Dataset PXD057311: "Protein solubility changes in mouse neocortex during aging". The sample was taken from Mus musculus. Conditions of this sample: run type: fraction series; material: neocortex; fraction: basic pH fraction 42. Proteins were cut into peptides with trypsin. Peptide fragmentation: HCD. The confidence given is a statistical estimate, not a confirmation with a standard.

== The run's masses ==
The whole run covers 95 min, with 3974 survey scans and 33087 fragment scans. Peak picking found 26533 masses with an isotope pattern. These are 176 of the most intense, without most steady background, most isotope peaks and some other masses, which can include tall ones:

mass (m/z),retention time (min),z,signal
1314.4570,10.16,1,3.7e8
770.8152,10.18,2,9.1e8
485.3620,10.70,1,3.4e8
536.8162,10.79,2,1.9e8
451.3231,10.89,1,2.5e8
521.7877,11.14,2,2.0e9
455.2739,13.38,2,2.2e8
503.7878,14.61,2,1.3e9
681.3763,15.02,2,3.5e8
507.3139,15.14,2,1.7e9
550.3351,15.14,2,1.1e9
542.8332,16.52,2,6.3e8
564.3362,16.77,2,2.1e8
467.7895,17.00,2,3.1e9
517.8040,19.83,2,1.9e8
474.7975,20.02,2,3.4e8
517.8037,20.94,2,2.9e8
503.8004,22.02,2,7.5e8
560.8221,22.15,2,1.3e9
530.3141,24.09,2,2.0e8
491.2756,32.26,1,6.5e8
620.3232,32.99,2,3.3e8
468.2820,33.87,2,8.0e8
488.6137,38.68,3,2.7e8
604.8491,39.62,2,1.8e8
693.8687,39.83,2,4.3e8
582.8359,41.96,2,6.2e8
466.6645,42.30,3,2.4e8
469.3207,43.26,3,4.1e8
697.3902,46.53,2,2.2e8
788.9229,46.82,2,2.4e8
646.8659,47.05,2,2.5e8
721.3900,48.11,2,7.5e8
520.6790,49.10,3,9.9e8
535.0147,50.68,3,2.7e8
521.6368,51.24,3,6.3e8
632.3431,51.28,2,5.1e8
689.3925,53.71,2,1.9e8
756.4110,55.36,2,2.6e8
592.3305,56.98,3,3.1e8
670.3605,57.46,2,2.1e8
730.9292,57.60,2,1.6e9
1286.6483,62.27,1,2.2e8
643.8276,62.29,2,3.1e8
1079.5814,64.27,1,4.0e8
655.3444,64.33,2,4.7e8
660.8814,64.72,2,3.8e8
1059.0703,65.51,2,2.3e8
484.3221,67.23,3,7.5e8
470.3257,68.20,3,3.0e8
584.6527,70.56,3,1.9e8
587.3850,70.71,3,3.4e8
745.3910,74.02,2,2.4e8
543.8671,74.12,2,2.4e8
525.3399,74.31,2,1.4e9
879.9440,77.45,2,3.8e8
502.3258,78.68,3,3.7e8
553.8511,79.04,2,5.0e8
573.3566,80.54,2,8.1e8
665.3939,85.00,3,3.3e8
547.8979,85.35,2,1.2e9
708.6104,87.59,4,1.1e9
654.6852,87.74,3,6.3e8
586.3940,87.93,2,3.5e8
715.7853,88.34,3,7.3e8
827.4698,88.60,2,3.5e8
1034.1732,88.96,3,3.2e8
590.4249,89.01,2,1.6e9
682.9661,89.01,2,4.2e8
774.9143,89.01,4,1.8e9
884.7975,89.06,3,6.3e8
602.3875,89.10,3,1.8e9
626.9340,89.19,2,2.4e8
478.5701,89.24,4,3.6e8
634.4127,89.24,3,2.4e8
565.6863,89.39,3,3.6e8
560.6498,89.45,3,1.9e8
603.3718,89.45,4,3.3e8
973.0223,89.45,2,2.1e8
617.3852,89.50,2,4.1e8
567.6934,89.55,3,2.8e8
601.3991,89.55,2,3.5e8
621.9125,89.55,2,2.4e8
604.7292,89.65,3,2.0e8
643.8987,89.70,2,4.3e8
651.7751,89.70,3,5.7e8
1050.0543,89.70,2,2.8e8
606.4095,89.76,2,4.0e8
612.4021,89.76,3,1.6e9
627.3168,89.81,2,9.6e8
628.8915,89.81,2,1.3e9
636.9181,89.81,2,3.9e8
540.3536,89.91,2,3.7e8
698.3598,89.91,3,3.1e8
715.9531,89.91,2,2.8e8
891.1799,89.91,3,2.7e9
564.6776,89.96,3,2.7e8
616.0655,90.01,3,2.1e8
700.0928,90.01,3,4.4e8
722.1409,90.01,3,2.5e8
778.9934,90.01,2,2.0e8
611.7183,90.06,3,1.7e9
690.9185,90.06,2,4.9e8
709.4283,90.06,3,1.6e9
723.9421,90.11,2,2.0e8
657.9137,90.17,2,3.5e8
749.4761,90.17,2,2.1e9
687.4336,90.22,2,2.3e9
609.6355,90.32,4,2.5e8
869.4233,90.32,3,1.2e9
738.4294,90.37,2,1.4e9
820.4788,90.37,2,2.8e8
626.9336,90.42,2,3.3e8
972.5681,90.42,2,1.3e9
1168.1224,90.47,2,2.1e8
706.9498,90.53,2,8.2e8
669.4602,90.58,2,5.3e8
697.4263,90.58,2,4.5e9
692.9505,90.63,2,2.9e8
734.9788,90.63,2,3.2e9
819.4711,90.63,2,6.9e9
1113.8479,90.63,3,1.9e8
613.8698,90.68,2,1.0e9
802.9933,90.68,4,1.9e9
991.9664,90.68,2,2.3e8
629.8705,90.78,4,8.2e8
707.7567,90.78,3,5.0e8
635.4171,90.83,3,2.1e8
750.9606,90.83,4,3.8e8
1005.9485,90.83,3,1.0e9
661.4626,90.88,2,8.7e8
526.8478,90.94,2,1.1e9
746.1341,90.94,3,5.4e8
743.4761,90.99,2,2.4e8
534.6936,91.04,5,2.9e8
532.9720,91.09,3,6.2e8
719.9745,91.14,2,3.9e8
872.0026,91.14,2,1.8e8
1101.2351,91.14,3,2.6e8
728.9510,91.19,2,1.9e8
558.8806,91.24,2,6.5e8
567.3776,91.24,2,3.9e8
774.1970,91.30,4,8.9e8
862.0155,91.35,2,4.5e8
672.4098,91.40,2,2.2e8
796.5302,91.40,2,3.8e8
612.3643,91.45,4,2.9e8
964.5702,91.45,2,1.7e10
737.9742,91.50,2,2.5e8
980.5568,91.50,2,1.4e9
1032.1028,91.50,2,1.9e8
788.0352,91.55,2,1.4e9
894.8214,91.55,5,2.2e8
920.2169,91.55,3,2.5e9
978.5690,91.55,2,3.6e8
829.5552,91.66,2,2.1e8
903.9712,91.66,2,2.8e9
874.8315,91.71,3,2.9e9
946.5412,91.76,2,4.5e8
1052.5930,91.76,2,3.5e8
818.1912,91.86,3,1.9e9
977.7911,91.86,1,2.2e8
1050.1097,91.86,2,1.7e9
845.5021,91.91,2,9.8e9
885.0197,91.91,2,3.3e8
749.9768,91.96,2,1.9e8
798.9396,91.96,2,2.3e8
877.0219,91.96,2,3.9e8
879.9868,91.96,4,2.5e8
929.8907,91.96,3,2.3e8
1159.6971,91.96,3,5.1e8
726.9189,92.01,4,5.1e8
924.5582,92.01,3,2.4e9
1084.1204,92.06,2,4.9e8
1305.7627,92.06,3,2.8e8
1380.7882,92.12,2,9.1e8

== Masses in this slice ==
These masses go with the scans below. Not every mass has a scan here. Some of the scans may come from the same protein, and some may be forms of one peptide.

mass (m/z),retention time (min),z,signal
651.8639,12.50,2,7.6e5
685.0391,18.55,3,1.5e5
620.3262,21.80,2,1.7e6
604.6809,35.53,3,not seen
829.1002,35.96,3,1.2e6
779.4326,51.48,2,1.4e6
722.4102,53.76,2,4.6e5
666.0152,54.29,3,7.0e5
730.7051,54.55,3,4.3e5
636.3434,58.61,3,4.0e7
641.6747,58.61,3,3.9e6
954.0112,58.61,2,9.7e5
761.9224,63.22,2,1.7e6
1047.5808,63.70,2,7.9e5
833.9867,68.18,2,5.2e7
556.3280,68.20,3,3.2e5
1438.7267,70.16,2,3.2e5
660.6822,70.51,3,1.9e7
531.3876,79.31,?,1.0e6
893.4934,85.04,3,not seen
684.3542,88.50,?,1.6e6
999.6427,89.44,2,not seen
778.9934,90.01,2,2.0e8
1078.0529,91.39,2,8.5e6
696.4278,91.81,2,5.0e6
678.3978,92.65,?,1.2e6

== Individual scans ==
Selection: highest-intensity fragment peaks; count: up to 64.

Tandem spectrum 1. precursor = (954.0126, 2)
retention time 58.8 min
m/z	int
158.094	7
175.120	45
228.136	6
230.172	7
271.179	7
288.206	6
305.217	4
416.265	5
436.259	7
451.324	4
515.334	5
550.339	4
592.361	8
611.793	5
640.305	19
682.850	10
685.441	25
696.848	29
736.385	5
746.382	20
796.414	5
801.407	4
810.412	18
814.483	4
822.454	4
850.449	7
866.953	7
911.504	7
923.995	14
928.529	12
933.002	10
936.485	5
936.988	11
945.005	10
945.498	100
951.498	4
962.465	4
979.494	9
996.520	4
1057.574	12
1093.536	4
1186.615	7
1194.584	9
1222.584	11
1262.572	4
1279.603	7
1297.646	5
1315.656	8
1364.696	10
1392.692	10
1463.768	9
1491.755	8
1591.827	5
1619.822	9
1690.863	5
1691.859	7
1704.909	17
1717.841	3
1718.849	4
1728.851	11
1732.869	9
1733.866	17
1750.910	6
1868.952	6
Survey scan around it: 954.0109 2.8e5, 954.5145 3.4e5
Rank 1: [+304.2071]-MREEENEGIVQLR
Estimated probability: 99%
Protein: Cullin-5 (Cul5, Q9D5V5)
Peak identities:
y1-NH3	158.094
y1	175.120
internal-VQ	228.136
y2-NH3	271.179
y2	288.206
intact tag	305.217
y3	416.265
b1	436.259
y4	515.334
b2	592.361
b7++	611.793
b8++	640.305
y6	685.441
b9++	696.848
y12++	736.385
b10++	746.382
b11-H2O++	801.407
b11++	810.412
y7	814.483
a4	822.454
b4	850.449
b12++	866.953
y8-NH3	911.504
y8	928.529
precursor-H2O++	945.005
precursor-NH3++	945.498
a5	951.498
b5-NH3	962.465
b5	979.494
y9	1057.574
b6	1093.536
y10	1186.615
a7	1194.584
b7	1222.584
b8-NH3	1262.572
b8	1279.603
y11-H2O	1297.646
y11	1315.656
a9	1364.696
b9	1392.692
a10	1463.768
b10	1491.755
a11	1591.827
b11	1619.822

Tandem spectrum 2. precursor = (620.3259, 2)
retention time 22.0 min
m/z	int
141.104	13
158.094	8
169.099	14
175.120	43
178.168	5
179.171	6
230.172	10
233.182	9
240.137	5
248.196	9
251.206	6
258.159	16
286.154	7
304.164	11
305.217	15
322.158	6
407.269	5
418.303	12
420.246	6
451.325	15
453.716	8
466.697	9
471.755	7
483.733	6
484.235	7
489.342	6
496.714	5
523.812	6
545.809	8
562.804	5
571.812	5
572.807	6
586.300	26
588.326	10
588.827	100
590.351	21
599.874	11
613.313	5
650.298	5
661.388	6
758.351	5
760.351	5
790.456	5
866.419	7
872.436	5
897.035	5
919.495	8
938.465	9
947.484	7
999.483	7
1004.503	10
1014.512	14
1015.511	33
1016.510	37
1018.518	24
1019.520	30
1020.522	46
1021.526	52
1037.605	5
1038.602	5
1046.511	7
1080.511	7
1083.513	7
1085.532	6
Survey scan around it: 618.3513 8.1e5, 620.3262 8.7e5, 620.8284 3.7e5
Rank 1: [+304.2071]-LGDAQEM[+15.9949]R
Estimated probability: 90%
Protein: Synaptic vesicle membrane protein VAT-1 homolog-like (Vat1l, Q80TB8)
Peak identities:
y1-NH3	158.094
y1	175.120
y2-CH4SO	258.159
intact tag	305.217
y2	322.158
b1	418.303
y5-CH4SO	586.300
precursor-CH4SO++	588.326
b3	590.351
y5	650.298
b4	661.388
y7-CH4SO	758.351

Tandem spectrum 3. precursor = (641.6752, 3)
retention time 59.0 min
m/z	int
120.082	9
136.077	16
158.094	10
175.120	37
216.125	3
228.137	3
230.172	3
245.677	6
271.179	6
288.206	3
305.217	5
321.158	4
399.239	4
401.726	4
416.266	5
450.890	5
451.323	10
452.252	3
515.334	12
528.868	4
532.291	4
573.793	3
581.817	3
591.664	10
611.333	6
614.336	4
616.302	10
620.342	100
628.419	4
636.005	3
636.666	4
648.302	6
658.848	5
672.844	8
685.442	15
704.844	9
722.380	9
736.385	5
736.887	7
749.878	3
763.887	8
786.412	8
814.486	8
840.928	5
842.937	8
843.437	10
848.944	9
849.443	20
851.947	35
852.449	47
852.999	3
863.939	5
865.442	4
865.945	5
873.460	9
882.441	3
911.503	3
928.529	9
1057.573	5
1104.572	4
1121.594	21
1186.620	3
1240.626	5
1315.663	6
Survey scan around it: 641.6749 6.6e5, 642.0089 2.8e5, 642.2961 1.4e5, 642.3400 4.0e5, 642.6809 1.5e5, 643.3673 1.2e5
Relative to scan 1, this peptide measures about 15.99 Da heavier. Recurring here: scan 1's y4, y6, y7, y8, y9, y10, y11 and y12++. Shifted by that mass, divided by the ion's charge: scan 1's b1 to 452.252, b8++ to 648.302, b9++ to 704.844.
Rank 1: [+304.2071]-M[+15.9949]REEENEGIVQLR
Estimated probability: 99%
Protein: Cullin-5 (Cul5, Q9D5V5)
Peak identities:
y1-NH3	158.094
y1	175.120
y2-NH3	271.179
y2	288.206
intact tag	305.217
y3-NH3	399.239
y3	416.266
b1	452.252
y4	515.334
precursor-CH4SO+++	620.342
y5	628.419
precursor-NH3+++	636.005
b8++	648.302
y6	685.442
b9++	704.844
y12++	736.385
y12++ isotope	736.887
y7	814.486
b12-H2O++	865.945
y8-NH3	911.503
y8	928.529
y9	1057.573
y10	1186.620
y11	1315.663

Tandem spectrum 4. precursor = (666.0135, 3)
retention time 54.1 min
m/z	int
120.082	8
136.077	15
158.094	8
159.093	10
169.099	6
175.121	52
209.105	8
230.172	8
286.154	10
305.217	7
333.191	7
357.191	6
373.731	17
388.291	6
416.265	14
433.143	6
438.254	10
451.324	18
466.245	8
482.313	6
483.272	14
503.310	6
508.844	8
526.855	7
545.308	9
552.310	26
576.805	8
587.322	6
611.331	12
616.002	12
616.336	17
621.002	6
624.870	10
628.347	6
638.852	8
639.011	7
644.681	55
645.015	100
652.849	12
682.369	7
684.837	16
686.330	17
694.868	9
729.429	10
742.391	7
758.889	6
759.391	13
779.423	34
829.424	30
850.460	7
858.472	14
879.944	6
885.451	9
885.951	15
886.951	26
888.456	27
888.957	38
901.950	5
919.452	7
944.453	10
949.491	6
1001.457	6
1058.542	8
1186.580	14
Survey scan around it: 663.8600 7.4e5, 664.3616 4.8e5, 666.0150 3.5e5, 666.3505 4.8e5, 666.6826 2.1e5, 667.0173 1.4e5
Rank 1: [+304.2071]-RIGDELDSNM[+15.9949]ELQR
Estimated probability: 99%
Protein: Apoptosis regulator BAX (Bax, Q07813)
Peak identities:
y1-NH3	158.094
y1	175.121
y2-NH3	286.154
intact tag	305.217
b4++	373.731
y3	416.265
b5++	438.254
y4	545.308
b7++	552.310
y5-CH4SO	628.347
precursor-CH4SO+++	644.681
precursor-CH4SO+++ isotope	645.015
b9++	652.849
b4-NH3	729.429
y6-CH4SO	742.391
y7-CH4SO	829.424
b5-NH3	858.472
y8-CH4SO	944.453
y10-CH4SO	1186.580

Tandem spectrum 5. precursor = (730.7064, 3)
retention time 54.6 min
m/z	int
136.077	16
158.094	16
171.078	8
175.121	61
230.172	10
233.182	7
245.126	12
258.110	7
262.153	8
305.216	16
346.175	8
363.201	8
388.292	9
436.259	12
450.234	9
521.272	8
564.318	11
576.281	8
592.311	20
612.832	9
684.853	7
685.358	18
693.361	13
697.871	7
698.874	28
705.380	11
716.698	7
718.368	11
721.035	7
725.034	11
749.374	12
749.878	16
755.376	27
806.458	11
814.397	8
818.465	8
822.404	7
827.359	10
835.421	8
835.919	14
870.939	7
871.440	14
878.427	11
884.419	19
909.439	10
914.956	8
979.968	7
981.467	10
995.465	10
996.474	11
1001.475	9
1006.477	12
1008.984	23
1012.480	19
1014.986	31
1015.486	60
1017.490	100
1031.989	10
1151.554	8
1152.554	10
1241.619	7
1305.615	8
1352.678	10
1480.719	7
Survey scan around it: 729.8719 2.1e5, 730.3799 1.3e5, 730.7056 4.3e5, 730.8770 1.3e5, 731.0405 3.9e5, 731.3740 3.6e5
Rank 1: [+304.2071]-MQEESLRQEYAASTSR
Estimated probability: 99%
Protein: SLAIN motif-containing protein 2 (Slain2, Q8CI08)
Peak identities:
immonium Y	136.077
y1-NH3	158.094
y1	175.121
y2-NH3	245.126
y2	262.153
intact tag	305.216
y3-NH3	346.175
y3	363.201
b1	436.259
y4	450.234
y5	521.272
b2	564.318
y10-NH3++	576.281
y6	592.311
y12++	684.853
b3	693.361
b9++	718.368
precursor-NH3+++	725.034
y13++	749.374
y13++ isotope	749.878
y7	755.376
b4	822.404
b11++	835.421
b11++ isotope	835.919
b12++	870.939
b12++ isotope	871.440
y8	884.419
b5	909.439
y9	1012.480
y10-NH3	1151.554
y10-NH3 isotope	1152.554
y13-NH3	1480.719

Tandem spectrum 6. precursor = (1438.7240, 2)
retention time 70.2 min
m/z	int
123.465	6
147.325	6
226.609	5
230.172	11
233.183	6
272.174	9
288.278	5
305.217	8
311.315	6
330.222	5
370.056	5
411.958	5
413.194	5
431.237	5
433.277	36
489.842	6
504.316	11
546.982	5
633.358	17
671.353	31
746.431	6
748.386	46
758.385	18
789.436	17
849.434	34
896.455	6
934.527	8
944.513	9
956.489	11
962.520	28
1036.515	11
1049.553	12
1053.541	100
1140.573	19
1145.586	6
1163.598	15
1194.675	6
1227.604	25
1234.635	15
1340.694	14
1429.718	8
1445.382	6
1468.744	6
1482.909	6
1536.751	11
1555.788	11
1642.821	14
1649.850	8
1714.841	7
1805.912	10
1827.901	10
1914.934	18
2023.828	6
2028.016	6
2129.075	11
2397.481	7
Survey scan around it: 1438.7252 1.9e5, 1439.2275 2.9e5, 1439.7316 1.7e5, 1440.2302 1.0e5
Rank 1: [+304.2071]-QAEDTISNASSQLSSPPTSPQSSPR
Estimated probability: 99%
Protein: Rap guanine nucleotide exchange factor 2 (Rapgef2, Q8CHG7)
Peak identities:
y2	272.174
intact tag	305.217
b1	433.277
b2	504.316
b3	633.358
y6	671.353
b4	748.386
y7	758.385
b5	849.434
a6	934.527
b6-H2O	944.513
y9	956.489
b6	962.520
y10-NH3	1036.515
b7	1049.553
y10	1053.541
y11	1140.573
b8-H2O	1145.586
b8	1163.598
y12	1227.604
b9	1234.635
y13	1340.694
precursor-H2O++	1429.718
y14	1468.744
b12	1536.751
y15	1555.788
y16	1642.821
b13	1649.850
b15-H2O	1805.912
y18	1827.901
y19	1914.934
y20	2028.016
y21	2129.075

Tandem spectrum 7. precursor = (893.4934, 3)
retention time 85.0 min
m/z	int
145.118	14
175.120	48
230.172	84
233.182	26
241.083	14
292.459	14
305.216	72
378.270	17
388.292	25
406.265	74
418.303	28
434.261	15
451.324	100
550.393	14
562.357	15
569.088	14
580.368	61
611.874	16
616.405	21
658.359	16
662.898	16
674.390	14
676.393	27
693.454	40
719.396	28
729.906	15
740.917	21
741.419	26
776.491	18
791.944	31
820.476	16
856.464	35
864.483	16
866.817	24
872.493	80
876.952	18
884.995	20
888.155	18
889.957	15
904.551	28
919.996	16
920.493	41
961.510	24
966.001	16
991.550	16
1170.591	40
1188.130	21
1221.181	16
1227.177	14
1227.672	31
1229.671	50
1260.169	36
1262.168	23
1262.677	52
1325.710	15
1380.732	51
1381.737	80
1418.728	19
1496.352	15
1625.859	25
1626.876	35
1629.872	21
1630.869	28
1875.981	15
Rank 1: [+304.2071]-EGVEK[+304.2071]AEETEQM[+15.9949]IEK[+304.2071]
Estimated probability: 99%
Protein: Synaptic vesicle membrane protein VAT-1 homolog-like (Vat1l, Q80TB8)
Peak identities:
intact tag	305.216
a1	406.265
b1	434.261
y1	451.324
a3	562.357
y2	580.368
b6++	611.874
b7++	676.393
y3	693.454
b4	719.396
b8++	740.917
b8++ isotope	741.419
y4-CH4SO	776.491
y5-CH4SO	904.551
b11++	919.996

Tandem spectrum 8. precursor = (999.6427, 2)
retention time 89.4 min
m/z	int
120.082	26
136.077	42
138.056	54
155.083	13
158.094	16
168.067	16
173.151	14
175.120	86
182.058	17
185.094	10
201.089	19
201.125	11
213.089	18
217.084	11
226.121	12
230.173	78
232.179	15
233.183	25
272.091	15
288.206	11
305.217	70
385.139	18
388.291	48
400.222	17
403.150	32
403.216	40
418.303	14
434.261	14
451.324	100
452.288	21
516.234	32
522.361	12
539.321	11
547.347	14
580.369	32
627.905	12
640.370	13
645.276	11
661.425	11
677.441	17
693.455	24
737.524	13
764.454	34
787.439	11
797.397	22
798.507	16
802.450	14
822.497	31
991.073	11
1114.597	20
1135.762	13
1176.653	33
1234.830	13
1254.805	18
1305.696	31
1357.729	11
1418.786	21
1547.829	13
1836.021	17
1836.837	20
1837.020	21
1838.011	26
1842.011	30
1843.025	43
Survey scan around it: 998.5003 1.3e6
Rank 1: [+304.2071]-K[+304.2071]LVWVPSEK[+304.2071]
Estimated probability: 90%
Protein: Myosin-11 (Myh11, O08638)
Peak identities:
intact tag	305.217
y1	451.324
y2	580.369
b1	737.524
y4	764.454
b4	1135.762
b5	1234.830

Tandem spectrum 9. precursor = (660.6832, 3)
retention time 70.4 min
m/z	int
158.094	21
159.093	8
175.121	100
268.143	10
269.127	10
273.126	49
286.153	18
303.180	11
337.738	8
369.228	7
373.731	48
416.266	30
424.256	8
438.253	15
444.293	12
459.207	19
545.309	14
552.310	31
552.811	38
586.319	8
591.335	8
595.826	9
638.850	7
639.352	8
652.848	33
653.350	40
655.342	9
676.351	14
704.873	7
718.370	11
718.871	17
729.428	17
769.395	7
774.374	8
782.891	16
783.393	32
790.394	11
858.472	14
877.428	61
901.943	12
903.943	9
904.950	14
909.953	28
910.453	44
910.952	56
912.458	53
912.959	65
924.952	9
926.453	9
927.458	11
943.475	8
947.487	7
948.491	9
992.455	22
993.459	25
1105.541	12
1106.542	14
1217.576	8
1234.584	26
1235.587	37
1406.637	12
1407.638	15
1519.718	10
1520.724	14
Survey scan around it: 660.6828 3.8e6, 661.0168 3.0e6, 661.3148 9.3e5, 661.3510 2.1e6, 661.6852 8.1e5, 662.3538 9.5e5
Against scan 4, this peptide measures about 15.99 Da lighter. The peaks in common include scan 4's b4++, b5++, b7++, b9++, y1, y3 and y4.
Rank 1: [+304.2071]-RIGDELDSNMELQR
Estimated probability: 99%
Protein: Apoptosis regulator BAX (Bax, Q07813)
Peak identities:
y1-NH3	158.094
y1	175.121
y2-NH3	286.153
y2	303.180
b4++	373.731
y3	416.266
b5++	438.253
y4	545.309
b7++	552.310
b7++ isotope	552.811
b8++	595.826
b9++	652.848
b9++ isotope	653.350
y5	676.351
b10++	718.370
b10++ isotope	718.871
b4-NH3	729.428
b11-NH3++	774.374
b11++	782.891
y6	790.394
b5-NH3	858.472
y7	877.428
y8	992.455
y8 isotope	993.459
y9	1105.541
y9 isotope	1106.542
y10	1234.584
y10 isotope	1235.587
y12	1406.637
y12 isotope	1407.638
y13	1519.718
y13 isotope	1520.724

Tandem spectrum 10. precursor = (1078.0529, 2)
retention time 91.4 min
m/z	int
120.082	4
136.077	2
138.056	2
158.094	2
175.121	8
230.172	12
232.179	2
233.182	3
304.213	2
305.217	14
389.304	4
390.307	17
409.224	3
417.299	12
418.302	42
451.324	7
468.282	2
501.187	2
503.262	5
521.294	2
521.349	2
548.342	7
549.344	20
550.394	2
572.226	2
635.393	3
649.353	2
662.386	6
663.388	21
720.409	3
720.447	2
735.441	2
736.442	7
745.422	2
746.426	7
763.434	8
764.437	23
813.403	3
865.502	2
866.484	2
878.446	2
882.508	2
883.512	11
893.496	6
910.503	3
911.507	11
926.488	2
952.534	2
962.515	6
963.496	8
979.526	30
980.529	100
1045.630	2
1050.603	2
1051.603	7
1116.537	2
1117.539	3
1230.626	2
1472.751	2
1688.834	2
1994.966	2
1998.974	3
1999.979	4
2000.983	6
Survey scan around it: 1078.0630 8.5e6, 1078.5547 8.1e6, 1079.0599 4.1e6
Rank 1: [+304.2071]-YSEELIGALEQDEQAR
Estimated probability: 90%
Protein: Plexin-A2 (Plxna2, P70207)
Peak identities:
immonium Y	136.077
y1-NH3	158.094
y1	175.121
intact tag	305.217
b1	468.282
y4	503.262
b4	813.403
b5	926.488
y10	1116.537
y10 isotope	1117.539

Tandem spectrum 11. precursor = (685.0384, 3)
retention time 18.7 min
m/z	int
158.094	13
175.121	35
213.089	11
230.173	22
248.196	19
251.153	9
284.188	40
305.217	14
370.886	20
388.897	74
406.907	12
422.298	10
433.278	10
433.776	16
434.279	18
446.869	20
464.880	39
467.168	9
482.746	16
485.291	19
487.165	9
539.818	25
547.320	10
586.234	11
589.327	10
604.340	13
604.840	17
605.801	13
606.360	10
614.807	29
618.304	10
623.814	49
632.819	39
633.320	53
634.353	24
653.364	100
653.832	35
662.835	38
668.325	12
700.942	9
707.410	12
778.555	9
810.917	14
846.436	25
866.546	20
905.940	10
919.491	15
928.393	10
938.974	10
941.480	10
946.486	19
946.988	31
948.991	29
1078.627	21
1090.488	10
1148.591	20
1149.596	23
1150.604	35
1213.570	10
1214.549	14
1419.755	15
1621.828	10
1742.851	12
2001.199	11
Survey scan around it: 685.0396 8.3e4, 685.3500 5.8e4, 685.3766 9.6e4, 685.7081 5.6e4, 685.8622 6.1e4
Rank 1: [+304.2071]-QGGSPDEPDSK[+304.2071]ATR
Estimated probability: 99%
Protein: A-kinase anchor protein 8-like (Akap8l, Q9R0L7)
Peak identities:
y1-NH3	158.094
y1	175.121
intact tag	305.217
b1	433.278
y5++	433.776
y5++ isotope	434.279
y7++	539.818
b3	547.320
y8++	604.340
y8++ isotope	604.840
a4	606.360
b4	634.353
y13++	810.917
b6	846.436
y5	866.546
y7	1078.627
y10	1419.755

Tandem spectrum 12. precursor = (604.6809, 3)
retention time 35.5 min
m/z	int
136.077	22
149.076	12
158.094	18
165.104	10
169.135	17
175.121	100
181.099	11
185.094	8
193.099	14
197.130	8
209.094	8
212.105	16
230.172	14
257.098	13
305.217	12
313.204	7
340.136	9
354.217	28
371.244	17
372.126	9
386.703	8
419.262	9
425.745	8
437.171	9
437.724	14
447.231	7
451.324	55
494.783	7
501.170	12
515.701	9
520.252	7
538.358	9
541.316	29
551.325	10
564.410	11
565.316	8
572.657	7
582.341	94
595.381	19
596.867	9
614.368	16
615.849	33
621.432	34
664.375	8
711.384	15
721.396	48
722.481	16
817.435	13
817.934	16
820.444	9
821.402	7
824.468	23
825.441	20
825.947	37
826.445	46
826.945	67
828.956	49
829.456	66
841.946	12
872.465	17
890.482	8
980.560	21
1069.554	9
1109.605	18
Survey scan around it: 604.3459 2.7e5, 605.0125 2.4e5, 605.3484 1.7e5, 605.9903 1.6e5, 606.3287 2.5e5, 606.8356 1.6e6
Rank 1: [+304.2071]-NQREGVLEPNPVR
Estimated probability: 99%
Protein: Coiled-coil domain-containing protein 9 (Ccdc9, Q8VC31)
Peak identities:
y1-NH3	158.094
y1	175.121
intact tag	305.217
y3-NH3	354.217
y3	371.244
b1	419.262
b6++	494.783
b7++	551.325
y5-NH3	565.316
y5	582.341
b8++	615.849
b9++	664.375
y6	711.384
b10++	721.396
y7	824.468
b5-NH3	872.465
y9	980.560
y10	1109.605

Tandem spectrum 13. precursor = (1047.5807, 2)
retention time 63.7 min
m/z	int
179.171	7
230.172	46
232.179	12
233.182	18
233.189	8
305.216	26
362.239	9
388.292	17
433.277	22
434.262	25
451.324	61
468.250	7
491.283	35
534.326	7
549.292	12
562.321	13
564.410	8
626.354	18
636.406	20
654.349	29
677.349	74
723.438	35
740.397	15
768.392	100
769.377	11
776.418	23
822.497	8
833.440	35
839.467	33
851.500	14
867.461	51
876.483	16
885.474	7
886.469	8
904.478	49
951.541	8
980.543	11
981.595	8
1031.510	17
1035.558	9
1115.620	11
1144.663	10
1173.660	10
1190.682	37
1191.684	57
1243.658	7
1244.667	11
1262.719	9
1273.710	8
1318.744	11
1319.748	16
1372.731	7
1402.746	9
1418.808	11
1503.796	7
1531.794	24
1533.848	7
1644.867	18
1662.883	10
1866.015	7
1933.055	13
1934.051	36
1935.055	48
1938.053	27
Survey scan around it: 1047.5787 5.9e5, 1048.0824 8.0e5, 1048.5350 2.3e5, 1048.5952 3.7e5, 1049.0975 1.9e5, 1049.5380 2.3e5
Rank 1: [+304.2071]-QEDVGAPLEQSGQK[+304.2071]
Estimated probability: 99%
Protein: Epidermal growth factor receptor kinase substrate 8-like protein 2 (Eps8l2, Q99K30)
Peak identities:
intact tag	305.216
b1	433.277
y1	451.324
internal-PLEQ	468.250
a2	534.326
b2	562.321
y3	636.406
b3	677.349
y4	723.438
b4	776.418
b5	833.440
y5	851.500
a6	876.483
b6-H2O	886.469
b6	904.478
y6	980.543
y8-NH3	1173.660
y8	1190.682
b9	1243.658
b9 isotope	1244.667
y10	1318.744
y10 isotope	1319.748
y13-NH3	1644.867

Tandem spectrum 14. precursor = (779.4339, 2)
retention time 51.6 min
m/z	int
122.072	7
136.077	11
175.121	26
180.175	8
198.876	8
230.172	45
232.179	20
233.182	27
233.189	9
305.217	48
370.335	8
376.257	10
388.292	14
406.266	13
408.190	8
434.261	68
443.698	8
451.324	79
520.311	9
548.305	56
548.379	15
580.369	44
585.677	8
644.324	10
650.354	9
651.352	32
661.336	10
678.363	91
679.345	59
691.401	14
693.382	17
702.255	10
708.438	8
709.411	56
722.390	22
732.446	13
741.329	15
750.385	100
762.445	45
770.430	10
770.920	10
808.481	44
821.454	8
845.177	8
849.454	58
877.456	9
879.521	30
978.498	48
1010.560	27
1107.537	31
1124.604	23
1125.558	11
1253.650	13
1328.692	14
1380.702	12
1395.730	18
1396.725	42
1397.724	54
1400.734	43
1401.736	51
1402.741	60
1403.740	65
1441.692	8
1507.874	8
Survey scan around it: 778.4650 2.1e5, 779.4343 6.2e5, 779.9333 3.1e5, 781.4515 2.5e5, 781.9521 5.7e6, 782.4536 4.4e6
Rank 1: [+304.2071]-ENMAVEEK[+304.2071]
Estimated probability: 99%
Protein: Coiled-coil domain-containing protein 9 (Ccdc9, Q8VC31)
Peak identities:
intact tag	305.217
a1	406.266
b1	434.261
y1	451.324
a2	520.311
b2	548.305
y2	580.369
a3	651.352
b3-H2O	661.336
b3	679.345
y3-H2O	691.401
y3	709.411
a4	722.390
b4	750.385
precursor-H2O++	770.430
precursor-NH3++	770.920
y4	808.481
a5	821.454
b5	849.454
y5	879.521
b6	978.498
y6	1010.560
b7	1107.537
y7	1124.604

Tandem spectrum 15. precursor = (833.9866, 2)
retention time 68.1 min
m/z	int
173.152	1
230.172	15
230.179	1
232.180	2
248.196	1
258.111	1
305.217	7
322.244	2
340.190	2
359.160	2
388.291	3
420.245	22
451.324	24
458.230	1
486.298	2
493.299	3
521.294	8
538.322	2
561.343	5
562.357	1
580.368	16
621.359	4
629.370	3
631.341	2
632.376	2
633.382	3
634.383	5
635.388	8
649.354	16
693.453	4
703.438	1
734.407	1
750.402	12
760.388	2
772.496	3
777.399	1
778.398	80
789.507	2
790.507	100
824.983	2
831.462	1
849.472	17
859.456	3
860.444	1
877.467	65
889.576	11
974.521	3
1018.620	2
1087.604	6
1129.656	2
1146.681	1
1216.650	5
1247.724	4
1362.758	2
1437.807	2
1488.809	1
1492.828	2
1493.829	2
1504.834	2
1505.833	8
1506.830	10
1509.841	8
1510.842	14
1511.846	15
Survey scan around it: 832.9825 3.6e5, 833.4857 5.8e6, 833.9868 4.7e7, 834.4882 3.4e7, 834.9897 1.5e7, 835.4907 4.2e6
Rank 1: [+304.2071]-DTQEVPLEK[+304.2071]
Estimated probability: 99%
Protein: YTH domain-containing family protein 1 (Ythdf1, P59326) (or a close relative)
Peak identities:
internal-QE	258.111
intact tag	305.217
internal-PLE	340.190
internal-TQE	359.160
b1	420.245
y1	451.324
internal-TQEV	458.230
a2	493.299
b2	521.294
y2-H2O	562.357
y2	580.368
a3	621.359
b3-H2O	631.341
b3	649.354
y3	693.453
a4	750.402
b4-H2O	760.388
y4-H2O	772.496
b4	778.398
y4	790.507
precursor-H2O++	824.983
a5	849.472
b5-H2O	859.456
b5-NH3	860.444
b5	877.467
y5	889.576
b6	974.521
y6	1018.620
b7	1087.604
y7-NH3	1129.656
y7	1146.681
b8	1216.650
y8	1247.724

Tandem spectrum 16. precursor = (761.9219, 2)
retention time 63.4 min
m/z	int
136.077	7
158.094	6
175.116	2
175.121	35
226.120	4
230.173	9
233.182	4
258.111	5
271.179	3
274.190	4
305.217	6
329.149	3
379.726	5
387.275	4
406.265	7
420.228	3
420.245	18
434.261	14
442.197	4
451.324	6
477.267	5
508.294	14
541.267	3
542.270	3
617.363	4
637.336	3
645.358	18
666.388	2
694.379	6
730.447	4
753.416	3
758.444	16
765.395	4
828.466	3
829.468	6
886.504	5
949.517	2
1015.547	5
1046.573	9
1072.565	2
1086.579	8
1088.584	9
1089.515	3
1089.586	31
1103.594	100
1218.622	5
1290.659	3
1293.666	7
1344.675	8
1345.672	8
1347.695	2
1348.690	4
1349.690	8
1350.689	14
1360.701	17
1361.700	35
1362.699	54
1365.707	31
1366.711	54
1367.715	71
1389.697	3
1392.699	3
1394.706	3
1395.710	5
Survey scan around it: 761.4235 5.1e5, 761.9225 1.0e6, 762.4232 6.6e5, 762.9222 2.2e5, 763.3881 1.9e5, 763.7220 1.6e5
Rank 1: [+304.2071]-ENPNFTELVR
Estimated probability: 98%
Protein: Fer-1-like protein 4 (Fer1l4, A3KGK3)
Peak identities:
y1-NH3	158.094
y1	175.121
y2	274.190
intact tag	305.217
y3	387.275
a1	406.265
b1	434.261
y5	617.363
b3	645.358
y9	1089.586

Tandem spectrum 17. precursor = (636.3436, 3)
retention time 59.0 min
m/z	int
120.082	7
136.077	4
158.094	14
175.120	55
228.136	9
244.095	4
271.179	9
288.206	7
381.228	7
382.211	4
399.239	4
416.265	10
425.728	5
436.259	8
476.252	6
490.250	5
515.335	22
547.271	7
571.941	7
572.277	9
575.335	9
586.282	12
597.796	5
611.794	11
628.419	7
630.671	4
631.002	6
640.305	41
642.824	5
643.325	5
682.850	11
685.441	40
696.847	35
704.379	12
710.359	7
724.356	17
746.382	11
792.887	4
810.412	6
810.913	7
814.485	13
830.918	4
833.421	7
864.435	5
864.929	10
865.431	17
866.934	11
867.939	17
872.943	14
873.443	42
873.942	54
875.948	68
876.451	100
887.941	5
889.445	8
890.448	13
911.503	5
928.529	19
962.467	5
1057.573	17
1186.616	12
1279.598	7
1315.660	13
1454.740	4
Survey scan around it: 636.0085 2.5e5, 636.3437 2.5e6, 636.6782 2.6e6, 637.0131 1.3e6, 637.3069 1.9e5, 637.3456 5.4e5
Same neutral mass as scan 1, in a different charge state and at about the same time. The peaks in common include scan 1's y3, y4, y6, y7, y8, y9, y10 and y11.
Rank 1: [+304.2071]-MREEENEGIVQLR
Estimated probability: 99%
Protein: Cullin-5 (Cul5, Q9D5V5)
Peak identities:
y1-NH3	158.094
y1	175.120
internal-VQ	228.136
internal-EN	244.095
y2-NH3	271.179
y2	288.206
y3-NH3	399.239
y3	416.265
b4++	425.728
b1	436.259
b5++	490.250
y4	515.335
b6++	547.271
b2-NH3	575.335
b7++	611.794
y5	628.419
precursor-NH3+++	630.671
precursor-NH3+++ isotope	631.002
b8++	640.305
y6	685.441
b9++	696.847
b3-NH3	704.379
b10++	746.382
b11++	810.412
b11++ isotope	810.913
y7	814.485
b4-NH3	833.421
y8-NH3	911.503
y8	928.529
b5-NH3	962.467
y9	1057.573
y10	1186.616
b8	1279.598
y11	1315.660
y12-NH3	1454.740

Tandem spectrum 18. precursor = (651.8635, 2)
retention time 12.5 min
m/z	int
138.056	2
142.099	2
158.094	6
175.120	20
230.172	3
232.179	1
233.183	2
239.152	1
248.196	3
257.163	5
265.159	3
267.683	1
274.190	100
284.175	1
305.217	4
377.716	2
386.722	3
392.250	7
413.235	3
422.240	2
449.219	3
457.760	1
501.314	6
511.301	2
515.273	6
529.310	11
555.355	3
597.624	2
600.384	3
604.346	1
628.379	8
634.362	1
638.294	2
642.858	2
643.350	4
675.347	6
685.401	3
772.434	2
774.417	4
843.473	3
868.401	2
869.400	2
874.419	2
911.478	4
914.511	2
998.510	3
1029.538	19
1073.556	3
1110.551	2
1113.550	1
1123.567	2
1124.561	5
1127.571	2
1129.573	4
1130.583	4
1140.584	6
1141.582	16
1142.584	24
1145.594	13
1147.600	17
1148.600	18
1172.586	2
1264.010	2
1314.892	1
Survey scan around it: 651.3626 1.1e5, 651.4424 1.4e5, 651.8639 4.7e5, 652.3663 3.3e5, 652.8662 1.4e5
Rank 1: [+304.2071]-SHVGSAADVR
Estimated probability: 99%
Protein: Liprin-alpha 4 (Ppfia4, B8QI36)
Peak identities:
y1-NH3	158.094
y1	175.120
y2-NH3	257.163
y2	274.190
intact tag	305.217
b5-H2O++	377.716
b5++	386.722
b1	392.250
b6-H2O++	413.235
b6++	422.240
b7++	457.760
a2	501.314
b2-H2O	511.301
b8++	515.273
b2	529.310
a3	600.384
b3	628.379
precursor-H2O++	642.858
precursor-NH3++	643.350
y7	675.347
b4	685.401
b5	772.434
y8	774.417
b6	843.473
y9	911.478
b7	914.511
b8	1029.538

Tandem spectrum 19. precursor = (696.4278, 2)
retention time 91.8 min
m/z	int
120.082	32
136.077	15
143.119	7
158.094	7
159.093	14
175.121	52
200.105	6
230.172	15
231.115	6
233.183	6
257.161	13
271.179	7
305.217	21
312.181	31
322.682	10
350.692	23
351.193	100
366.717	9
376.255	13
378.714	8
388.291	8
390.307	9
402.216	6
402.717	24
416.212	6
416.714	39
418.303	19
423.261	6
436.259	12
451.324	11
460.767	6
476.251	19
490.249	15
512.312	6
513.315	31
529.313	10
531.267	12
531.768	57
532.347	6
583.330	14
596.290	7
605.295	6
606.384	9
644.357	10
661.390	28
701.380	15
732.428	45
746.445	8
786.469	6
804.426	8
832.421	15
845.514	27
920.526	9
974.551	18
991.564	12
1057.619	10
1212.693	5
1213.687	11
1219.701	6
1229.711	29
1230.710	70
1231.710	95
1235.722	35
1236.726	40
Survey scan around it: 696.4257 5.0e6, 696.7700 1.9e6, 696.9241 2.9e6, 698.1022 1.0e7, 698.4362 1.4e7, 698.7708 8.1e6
Rank 1: [+304.2071]-LSTWAGALLR
Estimated probability: 90%
Protein: Mitochondrial import inner membrane translocase subunit Tim29 (Timm29, Q8BGX2)
Peak identities:
y1-NH3	158.094
immonium W	159.093
y1	175.121
y2-NH3	271.179
intact tag	305.217
a1	390.307
b1	418.303
b3	606.384
y7	786.469
b6	920.526
y9	974.551
b7	991.564

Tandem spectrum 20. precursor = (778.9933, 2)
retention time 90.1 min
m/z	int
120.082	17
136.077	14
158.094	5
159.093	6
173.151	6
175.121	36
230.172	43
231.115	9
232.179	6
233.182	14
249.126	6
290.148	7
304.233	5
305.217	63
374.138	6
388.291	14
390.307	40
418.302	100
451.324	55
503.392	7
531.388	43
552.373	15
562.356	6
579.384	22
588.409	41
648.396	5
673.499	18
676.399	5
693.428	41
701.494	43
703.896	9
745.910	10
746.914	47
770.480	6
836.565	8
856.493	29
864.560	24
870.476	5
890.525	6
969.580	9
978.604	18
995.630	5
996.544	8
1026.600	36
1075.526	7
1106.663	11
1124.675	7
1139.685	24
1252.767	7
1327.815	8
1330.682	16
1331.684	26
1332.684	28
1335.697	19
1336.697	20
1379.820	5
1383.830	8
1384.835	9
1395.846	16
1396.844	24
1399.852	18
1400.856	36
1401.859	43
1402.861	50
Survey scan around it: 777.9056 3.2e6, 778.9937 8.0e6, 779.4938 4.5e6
Rank 1: [+304.2071]-LIGLYNQK[+304.2071]
Estimated probability: 99%
Protein: Synaptic vesicle membrane protein VAT-1 homolog-like (Vat1l, Q80TB8)
Peak identities:
immonium Y	136.077
intact tag	305.217
a1	390.307
b1	418.302
y1	451.324
a2	503.392
b2	531.388
y2-NH3	562.356
y2	579.384
b3	588.409
a4	673.499
y3-NH3	676.399
y3	693.428
b4	701.494
precursor-NH3++	770.480
a5	836.565
y4	856.493
b5	864.560
y5	969.580
b6	978.604
y6	1026.600
b7	1106.663
y7	1139.685

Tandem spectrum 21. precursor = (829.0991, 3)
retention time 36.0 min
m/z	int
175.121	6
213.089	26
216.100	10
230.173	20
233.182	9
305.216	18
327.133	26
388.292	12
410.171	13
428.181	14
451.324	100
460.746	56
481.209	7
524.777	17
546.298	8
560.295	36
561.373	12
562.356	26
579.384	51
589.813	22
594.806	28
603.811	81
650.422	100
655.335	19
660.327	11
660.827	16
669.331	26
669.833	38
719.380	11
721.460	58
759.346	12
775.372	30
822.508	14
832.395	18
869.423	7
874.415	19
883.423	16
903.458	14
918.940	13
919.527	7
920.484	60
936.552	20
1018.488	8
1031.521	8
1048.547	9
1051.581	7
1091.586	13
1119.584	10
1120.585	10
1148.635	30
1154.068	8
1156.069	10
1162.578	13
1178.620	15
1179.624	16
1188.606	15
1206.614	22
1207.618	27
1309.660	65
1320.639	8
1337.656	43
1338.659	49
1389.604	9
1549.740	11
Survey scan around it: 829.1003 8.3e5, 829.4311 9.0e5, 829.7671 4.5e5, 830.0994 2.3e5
Rank 1: [+304.2071]-ERNTDQASMPDNTAAQK[+304.2071]
Estimated probability: 99%
Protein: Myosin-11 (Myh11, O08638) (or a close relative)
Peak identities:
internal-PD	213.089
internal-NT	216.100
intact tag	305.216
internal-PDN	327.133
internal-PDNT	428.181
y1	451.324
b5++	460.746
b6++	524.777
b7++	560.295
y2-H2O	561.373
y2-NH3	562.356
y2	579.384
b8-H2O++	594.806
b8++	603.811
y3	650.422
b9-H2O++	660.327
b9-H2O++ isotope	660.827
b9++	669.331
b9++ isotope	669.833
y11++	719.380
y4	721.460
b11++	775.372
y5	822.508
b12++	832.395
b5-NH3	903.458
y6-NH3	919.527
b5	920.484
y6	936.552
b6-NH3	1031.521
b6	1048.547
y7	1051.581
a7	1091.586
b7	1119.584
b7 isotope	1120.585
y8	1148.635
a8	1178.620
a8 isotope	1179.624
b8-H2O	1188.606
b8	1206.614
b8 isotope	1207.618
a9	1309.660
b9-NH3	1320.639
b9	1337.656
b9 isotope	1338.659
b11	1549.740

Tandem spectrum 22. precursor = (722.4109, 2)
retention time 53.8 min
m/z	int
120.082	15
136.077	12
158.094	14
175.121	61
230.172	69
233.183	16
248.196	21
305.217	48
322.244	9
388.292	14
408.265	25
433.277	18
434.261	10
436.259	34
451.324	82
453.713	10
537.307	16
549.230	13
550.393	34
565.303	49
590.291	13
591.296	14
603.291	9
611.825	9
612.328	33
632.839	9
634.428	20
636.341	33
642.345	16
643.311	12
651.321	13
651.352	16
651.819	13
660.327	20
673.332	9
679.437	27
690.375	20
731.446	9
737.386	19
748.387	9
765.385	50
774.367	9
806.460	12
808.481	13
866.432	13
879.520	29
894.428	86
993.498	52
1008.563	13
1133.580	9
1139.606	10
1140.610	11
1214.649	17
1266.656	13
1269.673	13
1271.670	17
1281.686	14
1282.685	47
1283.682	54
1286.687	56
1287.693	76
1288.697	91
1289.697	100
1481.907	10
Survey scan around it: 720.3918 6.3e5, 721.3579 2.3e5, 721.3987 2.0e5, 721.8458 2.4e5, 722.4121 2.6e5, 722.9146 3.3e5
Rank 1: [+304.2071]-MEAEEVK[+304.2071]
Estimated probability: 99%
Protein: High mobility group nucleosome-binding domain-containing protein 5 (Hmgn5, Q9JL35)
Peak identities:
intact tag	305.217
a1	408.265
b1	436.259
y1	451.324
a2	537.307
y2	550.393
b2	565.303
b3	636.341
y3	679.437
a4	737.386
b4	765.385
y4	808.481
a5	866.432
y5	879.520
b5	894.428
b6	993.498
y6	1008.563

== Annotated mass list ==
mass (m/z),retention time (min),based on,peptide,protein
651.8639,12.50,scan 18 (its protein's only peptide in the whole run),[+304.2071]-SHVGSAADVR,Ppfia4 (rests on one peptide)
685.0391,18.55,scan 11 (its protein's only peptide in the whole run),[+304.2071]-QGGSPDEPDSK[+304.2071]ATR,Akap8l (rests on one peptide)
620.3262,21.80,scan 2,[+304.2071]-LGDAQEM[+15.9949]R,Vat1l
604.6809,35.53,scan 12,[+304.2071]-NQREGVLEPNPVR,Ccdc9
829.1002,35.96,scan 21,[+304.2071]-ERNTDQASMPDNTAAQK[+304.2071],Myh11 (or a close relative)
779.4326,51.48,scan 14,[+304.2071]-ENMAVEEK[+304.2071],Ccdc9
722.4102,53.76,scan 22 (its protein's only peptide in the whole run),[+304.2071]-MEAEEVK[+304.2071],Hmgn5 (rests on one peptide)
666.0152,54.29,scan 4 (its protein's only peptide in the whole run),[+304.2071]-RIGDELDSNM[+15.9949]ELQR,Bax (rests on one peptide)
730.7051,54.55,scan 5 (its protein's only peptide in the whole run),[+304.2071]-MQEESLRQEYAASTSR,Slain2 (rests on one peptide)
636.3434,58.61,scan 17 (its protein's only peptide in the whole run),[+304.2071]-MREEENEGIVQLR,Cul5 (rests on one peptide)
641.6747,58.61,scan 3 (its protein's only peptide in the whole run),[+304.2071]-M[+15.9949]REEENEGIVQLR,Cul5 (rests on one peptide)
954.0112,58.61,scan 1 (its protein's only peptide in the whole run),[+304.2071]-MREEENEGIVQLR,Cul5 (rests on one peptide)
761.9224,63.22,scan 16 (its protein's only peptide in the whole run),[+304.2071]-ENPNFTELVR,Fer1l4 (rests on one peptide)
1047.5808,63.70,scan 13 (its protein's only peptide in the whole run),[+304.2071]-QEDVGAPLEQSGQK[+304.2071],Eps8l2 (rests on one peptide)
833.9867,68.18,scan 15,[+304.2071]-DTQEVPLEK[+304.2071],Ythdf1 (or a close relative)
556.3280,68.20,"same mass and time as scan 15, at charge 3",[+304.2071]-DTQEVPLEK[+304.2071],Ythdf1 (or a close relative)
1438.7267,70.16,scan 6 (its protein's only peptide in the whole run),[+304.2071]-QAEDTISNASSQLSSPPTSPQSSPR,Rapgef2 (rests on one peptide)
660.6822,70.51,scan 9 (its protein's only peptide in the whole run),[+304.2071]-RIGDELDSNMELQR,Bax (rests on one peptide)
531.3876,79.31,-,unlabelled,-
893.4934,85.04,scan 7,[+304.2071]-EGVEK[+304.2071]AEETEQM[+15.9949]IEK[+304.2071],Vat1l
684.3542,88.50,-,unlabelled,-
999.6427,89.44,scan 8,[+304.2071]-K[+304.2071]LVWVPSEK[+304.2071],Myh11
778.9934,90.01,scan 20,[+304.2071]-LIGLYNQK[+304.2071],Vat1l
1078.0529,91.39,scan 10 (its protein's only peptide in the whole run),[+304.2071]-YSEELIGALEQDEQAR,Plxna2 (rests on one peptide)
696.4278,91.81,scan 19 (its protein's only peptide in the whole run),[+304.2071]-LSTWAGALLR,Timm29 (rests on one peptide)
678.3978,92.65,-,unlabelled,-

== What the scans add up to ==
- Scans 2, 7 and 20: 3 peptides of Synaptic vesicle membrane protein VAT-1 homolog-like (Vat1l, Q80TB8). These scans cover residues 4-18, 34-41 and 336-343 of its 417 residues.
- Scans 8 and 21: 2 peptides of Myosin-11 (Myh11, O08638). These scans cover residues 34-42 and 364-380 of its 1972 residues. 1 of the peptides could also come from a close relative.
- Scans 12 and 14: 2 peptides of Coiled-coil domain-containing protein 9 (Ccdc9, Q8VC31). These scans cover residues 64-71 and 178-190 of its 543 residues.